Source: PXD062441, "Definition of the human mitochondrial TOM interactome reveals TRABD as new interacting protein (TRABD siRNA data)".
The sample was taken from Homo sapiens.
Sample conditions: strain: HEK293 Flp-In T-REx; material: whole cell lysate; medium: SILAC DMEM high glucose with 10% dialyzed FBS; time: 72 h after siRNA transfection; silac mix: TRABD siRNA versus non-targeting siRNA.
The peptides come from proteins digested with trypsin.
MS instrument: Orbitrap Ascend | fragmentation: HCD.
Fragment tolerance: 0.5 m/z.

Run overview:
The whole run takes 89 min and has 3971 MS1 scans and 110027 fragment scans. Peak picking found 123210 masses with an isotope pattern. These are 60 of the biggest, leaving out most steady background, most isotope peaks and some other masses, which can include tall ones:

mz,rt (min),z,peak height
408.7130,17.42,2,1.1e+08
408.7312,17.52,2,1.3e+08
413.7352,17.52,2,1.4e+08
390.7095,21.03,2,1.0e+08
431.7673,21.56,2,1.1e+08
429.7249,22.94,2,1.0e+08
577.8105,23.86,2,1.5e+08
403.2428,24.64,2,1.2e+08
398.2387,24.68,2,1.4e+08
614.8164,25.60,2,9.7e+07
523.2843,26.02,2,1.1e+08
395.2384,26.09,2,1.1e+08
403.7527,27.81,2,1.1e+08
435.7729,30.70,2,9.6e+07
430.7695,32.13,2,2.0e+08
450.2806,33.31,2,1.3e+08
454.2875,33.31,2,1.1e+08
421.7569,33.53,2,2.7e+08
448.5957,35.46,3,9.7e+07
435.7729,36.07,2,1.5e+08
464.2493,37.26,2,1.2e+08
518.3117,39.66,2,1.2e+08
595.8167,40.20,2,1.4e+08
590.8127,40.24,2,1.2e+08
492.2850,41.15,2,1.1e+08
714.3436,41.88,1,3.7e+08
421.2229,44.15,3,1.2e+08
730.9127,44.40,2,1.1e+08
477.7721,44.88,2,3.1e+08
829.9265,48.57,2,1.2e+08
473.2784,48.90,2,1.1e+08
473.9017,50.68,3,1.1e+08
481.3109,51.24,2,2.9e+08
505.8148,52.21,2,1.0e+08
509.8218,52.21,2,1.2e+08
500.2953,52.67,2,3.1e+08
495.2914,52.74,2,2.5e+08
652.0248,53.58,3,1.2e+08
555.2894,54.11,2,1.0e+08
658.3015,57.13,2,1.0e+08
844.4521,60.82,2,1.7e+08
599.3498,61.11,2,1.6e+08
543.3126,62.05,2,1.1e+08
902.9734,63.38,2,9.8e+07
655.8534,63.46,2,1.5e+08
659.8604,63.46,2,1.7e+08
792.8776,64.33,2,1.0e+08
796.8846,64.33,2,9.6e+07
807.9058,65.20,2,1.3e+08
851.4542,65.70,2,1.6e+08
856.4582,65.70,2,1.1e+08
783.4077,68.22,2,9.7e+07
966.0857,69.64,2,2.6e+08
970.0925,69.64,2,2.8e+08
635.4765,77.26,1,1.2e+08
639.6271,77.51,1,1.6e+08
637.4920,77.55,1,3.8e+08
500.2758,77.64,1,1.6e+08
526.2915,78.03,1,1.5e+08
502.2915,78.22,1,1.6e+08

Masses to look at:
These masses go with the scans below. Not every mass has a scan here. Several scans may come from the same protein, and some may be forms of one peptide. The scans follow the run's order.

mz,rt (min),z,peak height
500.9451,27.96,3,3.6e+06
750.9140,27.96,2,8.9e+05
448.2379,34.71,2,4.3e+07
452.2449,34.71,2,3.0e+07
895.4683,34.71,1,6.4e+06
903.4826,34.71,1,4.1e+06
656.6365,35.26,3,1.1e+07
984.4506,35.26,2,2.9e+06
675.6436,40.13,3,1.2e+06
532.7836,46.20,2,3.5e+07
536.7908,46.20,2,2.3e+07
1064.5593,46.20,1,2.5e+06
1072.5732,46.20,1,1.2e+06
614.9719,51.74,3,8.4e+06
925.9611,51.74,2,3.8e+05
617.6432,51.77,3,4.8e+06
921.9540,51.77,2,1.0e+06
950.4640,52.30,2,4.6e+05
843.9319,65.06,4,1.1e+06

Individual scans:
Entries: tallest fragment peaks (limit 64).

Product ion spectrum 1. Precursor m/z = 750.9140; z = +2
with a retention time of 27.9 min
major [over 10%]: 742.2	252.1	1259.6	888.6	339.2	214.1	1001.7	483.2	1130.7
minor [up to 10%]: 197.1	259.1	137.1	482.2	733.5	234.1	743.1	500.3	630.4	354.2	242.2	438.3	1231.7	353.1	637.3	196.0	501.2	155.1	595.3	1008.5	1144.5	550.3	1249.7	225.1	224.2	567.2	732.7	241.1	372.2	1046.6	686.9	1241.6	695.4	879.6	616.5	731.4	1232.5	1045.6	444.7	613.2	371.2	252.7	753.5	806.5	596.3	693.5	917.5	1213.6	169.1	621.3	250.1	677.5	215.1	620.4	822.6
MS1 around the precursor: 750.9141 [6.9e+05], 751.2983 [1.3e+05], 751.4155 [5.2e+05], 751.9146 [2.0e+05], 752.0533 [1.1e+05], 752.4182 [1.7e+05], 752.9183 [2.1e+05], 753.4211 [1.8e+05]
Top hit: QIEELK(+8.01)GQEVSPK(+8.01)
Confidence: near certain, 99%
From: Ubiquitin carboxyl-terminal hydrolase isozyme L1 (UCHL1, P09936)
Assignments:
742.2 p-H2O++
252.1 y2+
1259.6 y11+
888.6 y8+
339.2 y3+
214.1 a2+
1001.7 y9+
483.2 b4-NH3+
1130.7 y10+
137.1 y1-H2O+
482.2 b4-H2O+
234.1 y2-H2O+
500.3 b4+
630.4 y11++
354.2 b3-NH3+
242.2 b2+
438.3 y4+
1231.7 b11-H2O+
353.1 b3-H2O+
155.1 y1+
595.3 b5-H2O+
1144.5 b10-H2O+
550.3 y5-NH3+
1249.7 b11+
225.1 b2-NH3+
224.2 b2-H2O+
567.2 y5+
1046.6 b9-NH3+
686.9 y12++
1241.6 y11-H2O+
695.4 y6+
731.4 b6-H2O+
1045.6 b9-H2O+
444.7 y8++
613.2 b5+
371.2 b3+
806.5 b7+
917.5 b8-NH3+
677.5 y6-H2O+

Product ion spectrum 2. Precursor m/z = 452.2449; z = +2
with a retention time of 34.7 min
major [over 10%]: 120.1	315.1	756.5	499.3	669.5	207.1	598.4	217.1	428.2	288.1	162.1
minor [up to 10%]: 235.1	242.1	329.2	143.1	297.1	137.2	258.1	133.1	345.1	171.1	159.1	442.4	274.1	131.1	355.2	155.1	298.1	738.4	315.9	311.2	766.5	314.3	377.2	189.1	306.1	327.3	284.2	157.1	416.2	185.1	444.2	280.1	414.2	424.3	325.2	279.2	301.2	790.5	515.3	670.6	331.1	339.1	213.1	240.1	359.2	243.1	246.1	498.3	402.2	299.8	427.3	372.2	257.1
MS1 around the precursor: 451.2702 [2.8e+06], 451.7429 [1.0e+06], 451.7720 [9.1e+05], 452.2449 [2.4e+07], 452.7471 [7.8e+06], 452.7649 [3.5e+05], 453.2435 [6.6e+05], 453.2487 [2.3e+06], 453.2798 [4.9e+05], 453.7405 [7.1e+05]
Top hit: FSAVALC(+57.02)K(+8.01)
Confidence: near certain, 99%
From: Ubiquitin carboxyl-terminal hydrolase isozyme L1 (UCHL1, P09936)
Assignments:
315.1 y2+
756.5 y7+
499.3 y4+
669.5 y6+
207.1 a2+
598.4 y5+
217.1 b2-H2O+
428.2 y3+
288.1 b3-H2O+
235.1 b2+
297.1 y2-H2O+
137.2 y1-H2O+
155.1 y1+
738.4 y7-H2O+
377.2 a4+
306.1 b3+
670.6 y6+ 13C

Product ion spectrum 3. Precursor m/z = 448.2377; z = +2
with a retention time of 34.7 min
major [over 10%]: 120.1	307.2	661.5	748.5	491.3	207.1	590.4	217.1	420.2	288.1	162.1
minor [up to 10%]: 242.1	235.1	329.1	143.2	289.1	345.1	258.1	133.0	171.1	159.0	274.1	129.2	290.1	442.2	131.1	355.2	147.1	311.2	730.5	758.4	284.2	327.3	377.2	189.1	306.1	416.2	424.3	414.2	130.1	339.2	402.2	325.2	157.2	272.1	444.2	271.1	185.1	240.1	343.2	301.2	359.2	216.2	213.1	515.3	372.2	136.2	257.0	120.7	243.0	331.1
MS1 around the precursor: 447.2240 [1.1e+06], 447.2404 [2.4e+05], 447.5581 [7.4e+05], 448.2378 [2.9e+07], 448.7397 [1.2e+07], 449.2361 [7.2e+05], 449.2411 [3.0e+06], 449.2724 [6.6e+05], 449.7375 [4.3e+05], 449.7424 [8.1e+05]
Against scan 2, this peptide measures about 8.01 Da lighter. The peaks in common include that scan's b2+ and b3+. Shifted by that mass: scan 2's y1+ to 147.1, y2+ to 307.2, y3+ to 420.2, y4+ to 491.3, y5+ to 590.4.
Top hit: FSAVALC(+57.02)K
Confidence: near certain, 99%
From: Ubiquitin carboxyl-terminal hydrolase isozyme L1 (UCHL1, P09936)
Assignments:
307.2 y2+
661.5 y6+
748.5 y7+
491.3 y4+
207.1 a2+
590.4 y5+
217.1 b2-H2O+
420.2 y3+
288.1 b3-H2O+
235.1 b2+
129.2 y1-H2O+
147.1 y1+
730.5 y7-H2O+
306.1 b3+

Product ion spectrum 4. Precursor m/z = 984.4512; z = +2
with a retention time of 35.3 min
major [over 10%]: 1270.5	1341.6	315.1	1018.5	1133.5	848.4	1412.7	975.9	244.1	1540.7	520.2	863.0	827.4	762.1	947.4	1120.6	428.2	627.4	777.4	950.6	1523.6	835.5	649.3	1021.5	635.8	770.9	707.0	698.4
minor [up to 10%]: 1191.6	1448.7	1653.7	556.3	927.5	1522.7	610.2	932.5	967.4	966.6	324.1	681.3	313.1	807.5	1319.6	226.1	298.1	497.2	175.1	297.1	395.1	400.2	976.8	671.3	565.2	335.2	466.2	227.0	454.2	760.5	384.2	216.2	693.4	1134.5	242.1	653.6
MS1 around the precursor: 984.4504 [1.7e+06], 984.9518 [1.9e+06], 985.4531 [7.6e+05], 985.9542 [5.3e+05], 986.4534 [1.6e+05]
Top hit: NEAIQAAHDAVAQEGQC(+57.02)R
Confidence: near certain, 99%
From: Ubiquitin carboxyl-terminal hydrolase isozyme L1 (UCHL1, P09936)
Assignments:
1270.5 y11+
1341.6 y12+
315.1 b3+
1018.5 y9+
1133.5 y10+
848.4 y7+
1412.7 y13+
975.9 p-H2O++
244.1 b2+
1540.7 y14+
520.2 y4+
863.0 y16++
827.4 y15++
762.1 y14-H2O++
947.4 y8+
1120.6 b11+
428.2 b4+
627.4 b6+
777.4 y6+
950.6 b9+
1523.6 y14-NH3+
835.5 b8+
649.3 y5+
1021.5 b10+
635.8 y11++
770.9 y14++
707.0 y13++
698.4 b7+
1191.6 b12+
1448.7 b14+
1653.7 y15+
556.3 b5+
927.5 y17++
1522.7 y14-H2O+
610.2 b6-NH3+
932.5 b9-H2O+
681.3 b7-NH3+
807.5 a8+
1319.6 b13+
226.1 b2-H2O+
298.1 b3-NH3+
175.1 y1+
297.1 b3-H2O+
400.2 a4+
671.3 y12++
335.2 y2+
760.5 y6-NH3+
216.2 a2+
1134.5 y10+ 13C

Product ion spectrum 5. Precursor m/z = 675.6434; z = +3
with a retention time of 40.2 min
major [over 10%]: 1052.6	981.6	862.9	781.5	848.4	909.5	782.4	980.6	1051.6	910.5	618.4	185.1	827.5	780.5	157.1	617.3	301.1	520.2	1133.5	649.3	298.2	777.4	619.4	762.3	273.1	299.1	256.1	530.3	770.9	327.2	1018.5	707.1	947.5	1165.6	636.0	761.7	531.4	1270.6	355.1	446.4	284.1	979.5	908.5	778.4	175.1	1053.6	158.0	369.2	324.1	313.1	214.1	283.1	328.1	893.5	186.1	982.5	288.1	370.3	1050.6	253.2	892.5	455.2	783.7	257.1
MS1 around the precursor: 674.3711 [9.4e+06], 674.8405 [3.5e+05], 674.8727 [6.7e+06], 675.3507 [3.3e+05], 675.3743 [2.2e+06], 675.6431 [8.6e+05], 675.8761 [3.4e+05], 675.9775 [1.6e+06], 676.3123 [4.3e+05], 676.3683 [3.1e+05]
Compared with scan 4, this peptide measures about 57.02 Da heavier. Shared peaks include that scan's y9+, y10+, y11+, y11++, y13++, y14++, y15++ and y16++. Shifted by that mass: scan 4's b2+ to 301.1, b8+ to 892.5.
Top hit: (+57.02)-NEAIQAAHDAVAQEGQC(+57.02)R
Confidence: toss-up, 55%
Not ruled out: NE(+57.02)AIQAAHDAVAQEGQC(+57.02)R (long shot, 10%); anything else (long shot, 35%)
The peaks do not settle the modification site.
From: Ubiquitin carboxyl-terminal hydrolase isozyme L1 (UCHL1, P09936), if the peptide is right
Assignments (top candidate):
862.9 y16++
848.4 y7+
827.5 y15++
157.1 y1-H2O+
301.1 b2+
520.2 y4+
1133.5 y10+
649.3 y5+
777.4 y6+
273.1 a2+
770.9 y14++
1018.5 y9+
707.1 y13++
947.5 y8+
636.0 y11++
1270.6 y11+
355.1 b3-NH3+
284.1 b2-NH3+
778.4 y6+ 13C
175.1 y1+
283.1 b2-H2O+
892.5 b8+

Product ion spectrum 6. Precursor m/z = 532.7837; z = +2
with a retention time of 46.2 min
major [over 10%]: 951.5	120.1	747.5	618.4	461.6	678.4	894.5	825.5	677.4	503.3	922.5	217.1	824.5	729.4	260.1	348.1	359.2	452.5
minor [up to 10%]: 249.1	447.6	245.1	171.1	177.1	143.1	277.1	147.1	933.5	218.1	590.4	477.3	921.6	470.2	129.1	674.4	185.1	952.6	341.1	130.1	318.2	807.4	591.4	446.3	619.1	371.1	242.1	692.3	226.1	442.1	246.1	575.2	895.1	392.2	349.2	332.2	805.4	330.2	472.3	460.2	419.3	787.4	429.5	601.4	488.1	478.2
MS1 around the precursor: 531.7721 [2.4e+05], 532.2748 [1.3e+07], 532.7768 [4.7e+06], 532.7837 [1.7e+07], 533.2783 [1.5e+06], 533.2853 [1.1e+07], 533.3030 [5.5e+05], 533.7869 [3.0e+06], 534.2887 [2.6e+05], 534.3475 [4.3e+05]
Top hit: LGFEDGSVLK
Confidence: near certain, 99%
From: Ubiquitin carboxyl-terminal hydrolase isozyme L1 (UCHL1, P09936)
Assignments:
951.5 y9+
120.1 immonium F
747.5 y7+
618.4 y6+
894.5 y8+
503.3 y5+
729.4 y7-H2O+
260.1 y2+
359.2 y3+
447.6 y8++
171.1 b2+
143.1 a2+
147.1 y1+
933.5 y9-H2O+
129.1 y1-H2O+
952.6 y9+ 13C
318.2 b3+
446.3 y4+
242.1 y2-H2O+
805.4 b8+
419.3 a4+
787.4 b8-H2O+

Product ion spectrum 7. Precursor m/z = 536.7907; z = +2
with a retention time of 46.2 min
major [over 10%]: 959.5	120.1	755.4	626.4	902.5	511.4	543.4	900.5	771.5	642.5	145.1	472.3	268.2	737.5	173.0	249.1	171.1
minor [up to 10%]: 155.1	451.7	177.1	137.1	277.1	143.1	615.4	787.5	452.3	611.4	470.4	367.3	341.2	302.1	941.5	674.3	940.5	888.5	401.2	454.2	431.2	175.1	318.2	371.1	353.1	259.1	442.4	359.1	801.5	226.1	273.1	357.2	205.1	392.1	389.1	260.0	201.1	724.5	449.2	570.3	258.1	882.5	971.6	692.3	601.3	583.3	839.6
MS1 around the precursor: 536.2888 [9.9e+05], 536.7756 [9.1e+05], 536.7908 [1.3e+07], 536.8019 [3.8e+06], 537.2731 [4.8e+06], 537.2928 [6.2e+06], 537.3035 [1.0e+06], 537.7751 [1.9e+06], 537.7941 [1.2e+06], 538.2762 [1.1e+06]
Compared with scan 6, the neutral mass is about 8.01 Da heavier. Shared peaks include scan 6's b2+ and b3+. Shifted by that mass: that scan's y1+ to 155.1, y2+ to 268.2, y3+ to 367.3, y4+ to 454.2, y5+ to 511.4.
Top hit: LGFEDGSVLK(+8.01)
Confidence: near certain, 99%
From: Ubiquitin carboxyl-terminal hydrolase isozyme L1 (UCHL1, P09936)
Assignments:
959.5 y9+
120.1 immonium F
755.4 y7+
626.4 y6+
902.5 y8+
511.4 y5+
900.5 b9-H2O+
268.2 y2+
737.5 y7-H2O+
171.1 b2+
155.1 y1+
451.7 y8++
137.1 y1-H2O+
143.1 a2+
787.5 b8-H2O+
367.3 y3+
941.5 y9-H2O+
454.2 y4+
318.2 b3+
601.3 b6-H2O+

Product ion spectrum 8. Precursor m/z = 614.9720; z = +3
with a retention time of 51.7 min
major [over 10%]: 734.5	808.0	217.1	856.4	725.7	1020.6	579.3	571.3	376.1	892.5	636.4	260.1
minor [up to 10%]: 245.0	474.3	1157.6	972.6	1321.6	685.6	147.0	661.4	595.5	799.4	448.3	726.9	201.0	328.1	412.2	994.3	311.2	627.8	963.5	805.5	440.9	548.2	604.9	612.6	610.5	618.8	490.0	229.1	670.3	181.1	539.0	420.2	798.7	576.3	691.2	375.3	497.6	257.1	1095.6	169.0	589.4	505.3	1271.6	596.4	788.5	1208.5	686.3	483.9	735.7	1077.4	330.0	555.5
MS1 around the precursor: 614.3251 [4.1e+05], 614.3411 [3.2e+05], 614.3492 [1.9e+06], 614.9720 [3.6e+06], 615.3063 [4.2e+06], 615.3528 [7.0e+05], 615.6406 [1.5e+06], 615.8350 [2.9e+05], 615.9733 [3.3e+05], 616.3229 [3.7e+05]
Top hit: MPFPVNHGASSEDTLLK
Confidence: near certain, 99%
From: Ubiquitin carboxyl-terminal hydrolase isozyme L1 (UCHL1, P09936)
Assignments:
734.5 y14++
808.0 y15++
856.4 y16++
725.7 y14-H2O++ or y14-NH3++
1020.6 y10+
579.3 y11++
571.3 y5-H2O+ or y16+++
376.1 b3+
892.5 y8+
636.4 y12++
260.1 y2+
474.3 y4+
1157.6 y11+
147.0 y1+
201.0 a2+
412.2 b7++
963.5 y9+
805.5 y7+
440.9 b8++
229.1 b2+
589.4 y5+
1271.6 y12+
686.3 b6+

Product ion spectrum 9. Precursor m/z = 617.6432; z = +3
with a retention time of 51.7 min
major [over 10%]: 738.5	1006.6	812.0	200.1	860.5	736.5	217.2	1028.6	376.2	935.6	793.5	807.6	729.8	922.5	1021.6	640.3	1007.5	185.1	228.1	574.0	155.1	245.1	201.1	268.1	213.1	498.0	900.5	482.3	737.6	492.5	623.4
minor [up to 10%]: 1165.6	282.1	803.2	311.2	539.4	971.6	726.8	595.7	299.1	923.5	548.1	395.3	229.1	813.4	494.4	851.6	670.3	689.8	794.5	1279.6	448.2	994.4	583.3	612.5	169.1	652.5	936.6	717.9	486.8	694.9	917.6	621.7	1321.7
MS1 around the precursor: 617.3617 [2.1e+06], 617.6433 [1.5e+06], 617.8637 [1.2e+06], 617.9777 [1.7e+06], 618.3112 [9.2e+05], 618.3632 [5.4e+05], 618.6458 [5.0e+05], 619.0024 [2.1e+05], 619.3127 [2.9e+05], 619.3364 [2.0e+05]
Relative to scan 8, the neutral mass is about 8.01 Da heavier. The peaks in common include scan 8's b3+. Moved by the same mass: scan 8's y1+ to 155.1, y2+ to 268.1, y4+ to 482.3, y7+ to 813.4, y8+ to 900.5.
Top hit: MPFPVNHGASSEDTLLK(+8.01)
Confidence: near certain, 99%
From: Ubiquitin carboxyl-terminal hydrolase isozyme L1 (UCHL1, P09936)
Assignments:
738.5 y14++
812.0 y15++
860.5 y16++
1028.6 y10+
376.2 b3+
640.3 y12++
155.1 y1+
268.1 y2+
900.5 y8+
482.3 y4+
1165.6 y11+
971.6 y9+
299.1 y5++
813.4 y7+
851.6 y16-H2O++
689.8 y13++
1279.6 y12+
583.3 y11++

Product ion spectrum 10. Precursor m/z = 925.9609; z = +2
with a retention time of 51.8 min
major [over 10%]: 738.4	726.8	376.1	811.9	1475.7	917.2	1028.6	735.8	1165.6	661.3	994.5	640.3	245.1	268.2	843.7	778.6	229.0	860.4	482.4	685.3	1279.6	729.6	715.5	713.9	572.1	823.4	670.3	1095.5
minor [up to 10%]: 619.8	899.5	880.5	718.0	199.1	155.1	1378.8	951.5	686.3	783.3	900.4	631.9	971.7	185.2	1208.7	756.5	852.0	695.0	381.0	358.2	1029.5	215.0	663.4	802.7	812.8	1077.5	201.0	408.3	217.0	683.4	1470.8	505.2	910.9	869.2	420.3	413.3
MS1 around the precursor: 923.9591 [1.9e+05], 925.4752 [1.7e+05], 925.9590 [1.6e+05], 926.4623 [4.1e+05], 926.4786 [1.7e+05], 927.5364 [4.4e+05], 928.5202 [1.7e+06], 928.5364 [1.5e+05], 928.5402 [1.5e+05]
Same neutral mass as scan 9, in a different charge state and at about the same time. Recurring here: scan 9's y9+, y10+, y11+, y12+, y12++, y14++, y15++ and y16++.
Top hit: MPFPVNHGASSEDTLLK(+8.01)
Confidence: near certain, 99%
From: Ubiquitin carboxyl-terminal hydrolase isozyme L1 (UCHL1, P09936)
Assignments:
738.4 y14++
726.8 b14-H2O++ or y6+
376.1 b3+
811.9 y15++
1475.7 y14+
917.2 p-H2O++
1028.6 y10+
735.8 b14++
1165.6 y11+
640.3 y12++
268.2 y2+
229.0 b2+
860.4 y16++
482.4 y4+
685.3 b13++
1279.6 y12+
572.1 b5+
823.4 b7+
880.5 b8+
155.1 y1+
1378.8 y13+
951.5 b9+
971.7 y9+
358.2 b3-H2O+
1029.5 y10+ 13C
802.7 y15-H2O++
201.0 a2+
1470.8 b14+

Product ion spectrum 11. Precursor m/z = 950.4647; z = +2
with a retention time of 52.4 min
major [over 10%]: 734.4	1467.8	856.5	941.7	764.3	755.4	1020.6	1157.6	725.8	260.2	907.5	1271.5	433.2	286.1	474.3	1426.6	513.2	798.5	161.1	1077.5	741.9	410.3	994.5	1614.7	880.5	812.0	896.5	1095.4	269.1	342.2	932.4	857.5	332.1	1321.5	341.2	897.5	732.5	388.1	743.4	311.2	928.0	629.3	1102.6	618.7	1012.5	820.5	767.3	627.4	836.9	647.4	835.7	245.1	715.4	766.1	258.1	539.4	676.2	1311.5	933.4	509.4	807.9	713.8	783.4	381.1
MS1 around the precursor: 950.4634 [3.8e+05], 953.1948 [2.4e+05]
Against scan 8, the neutral mass is about 57.02 Da heavier. Recurring here: scan 8's y2+, y4+, y10+, y11+, y12+, y14++, y15++ and y16++. Shifted by that mass: that scan's b2+ to 286.1, b3+ to 433.2, b6+ to 743.4.
Top hit: (+57.02)-MPFPVNHGASSEDTLLK
Confidence: toss-up, 55%
Not ruled out: M(+57.02)PFPVNHGASSEDTLLK (long shot, 35%)
The peaks do not settle the modification site.
From: Ubiquitin carboxyl-terminal hydrolase isozyme L1 (UCHL1, P09936)
Assignments (top candidate):
734.4 y14++
1467.8 y14+
856.5 y16++
941.7 p-H2O++
764.3 b14++
1020.6 y10+
1157.6 y11+
260.2 y2+
1271.5 y12+
433.2 b3+
286.1 b2+
474.3 y4+
1426.6 b13+
513.2 b4-NH3+
161.1 a1+
1077.5 b10-H2O+
1614.7 y15+
880.5 b7+
1095.4 b10+
269.1 b2-NH3+
743.4 b6+
629.3 b5+
715.4 a6+
258.1 a2+
1311.5 b12+
807.9 y15++

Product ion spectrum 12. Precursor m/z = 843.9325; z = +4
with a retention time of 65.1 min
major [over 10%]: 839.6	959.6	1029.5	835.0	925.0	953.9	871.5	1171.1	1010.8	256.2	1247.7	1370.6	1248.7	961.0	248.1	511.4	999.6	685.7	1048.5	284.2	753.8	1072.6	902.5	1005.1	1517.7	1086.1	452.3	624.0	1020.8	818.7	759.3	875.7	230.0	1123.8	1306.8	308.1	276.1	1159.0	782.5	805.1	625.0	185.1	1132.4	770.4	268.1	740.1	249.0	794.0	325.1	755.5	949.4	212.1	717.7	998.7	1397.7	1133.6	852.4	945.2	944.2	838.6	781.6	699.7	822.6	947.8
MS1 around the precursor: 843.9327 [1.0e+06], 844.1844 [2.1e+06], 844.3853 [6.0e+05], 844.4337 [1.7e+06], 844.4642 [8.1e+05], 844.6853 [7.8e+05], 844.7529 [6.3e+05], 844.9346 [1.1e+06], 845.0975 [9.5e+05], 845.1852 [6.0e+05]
Compared with scan 7, the neutral mass is about 2300.13 Da heavier. The peaks in common include that scan's y2+, y5+, y7+, y8+ and y9+.
Top hit: QTIGNSC(+57.02)GTIGLIHAVANNQDK(+8.01)LGFEDGSVLK(+8.01)
Confidence: near certain, 99%
From: Ubiquitin carboxyl-terminal hydrolase isozyme L1 (UCHL1, P09936)
Assignments:
839.6 p-H2O++++
959.6 y9+
1029.5 y19++
925.0 y26+++
953.9 y27+++
871.5 y25+++
1171.1 y22++
1010.8 y29+++
256.2 y5++
961.0 y18++
511.4 y5+
1072.6 y10+
902.5 y8+
1086.1 y20++
230.0 b2+
1306.8 y25++ or y12-NH3+
268.1 y2+
755.5 y7+
212.1 b2-H2O+
838.6 b17-H2O++

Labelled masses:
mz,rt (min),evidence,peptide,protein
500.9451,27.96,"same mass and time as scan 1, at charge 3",QIEELK(+8.01)GQEVSPK(+8.01),UCHL1
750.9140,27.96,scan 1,QIEELK(+8.01)GQEVSPK(+8.01),UCHL1
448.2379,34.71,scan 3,FSAVALC(+57.02)K,UCHL1
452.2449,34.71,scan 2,FSAVALC(+57.02)K(+8.01),UCHL1
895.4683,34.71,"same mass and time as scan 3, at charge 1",FSAVALC(+57.02)K,UCHL1
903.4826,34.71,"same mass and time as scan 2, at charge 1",FSAVALC(+57.02)K(+8.01),UCHL1
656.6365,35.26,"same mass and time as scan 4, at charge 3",NEAIQAAHDAVAQEGQC(+57.02)R,UCHL1
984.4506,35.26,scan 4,NEAIQAAHDAVAQEGQC(+57.02)R,UCHL1
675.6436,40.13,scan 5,(+57.02)-NEAIQAAHDAVAQEGQC(+57.02)R (uncertain),"UCHL1, if the peptide is right"
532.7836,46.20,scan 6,LGFEDGSVLK,UCHL1
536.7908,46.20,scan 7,LGFEDGSVLK(+8.01),UCHL1
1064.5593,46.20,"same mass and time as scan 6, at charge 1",LGFEDGSVLK,UCHL1
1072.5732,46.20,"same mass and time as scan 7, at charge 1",LGFEDGSVLK(+8.01),UCHL1
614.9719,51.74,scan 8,MPFPVNHGASSEDTLLK,UCHL1
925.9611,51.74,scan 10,MPFPVNHGASSEDTLLK(+8.01),UCHL1
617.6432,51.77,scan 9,MPFPVNHGASSEDTLLK(+8.01),UCHL1
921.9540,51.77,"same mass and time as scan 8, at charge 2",MPFPVNHGASSEDTLLK,UCHL1
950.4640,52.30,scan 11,(+57.02)-MPFPVNHGASSEDTLLK (site uncertain),UCHL1
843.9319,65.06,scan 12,QTIGNSC(+57.02)GTIGLIHAVANNQDK(+8.01)LGFEDGSVLK(+8.01),UCHL1

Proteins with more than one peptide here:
- Scans 1, 2, 3, 4, 6, 7, 8, 9, 10, 11 and 12: 6 peptides of Ubiquitin carboxyl-terminal hydrolase isozyme L1 (UCHL1, P09936). These scans cover residues 66-78, 84-115, 136-153, 179-195 and 214-221 of its 223 residues. Scan 5 may belong here too.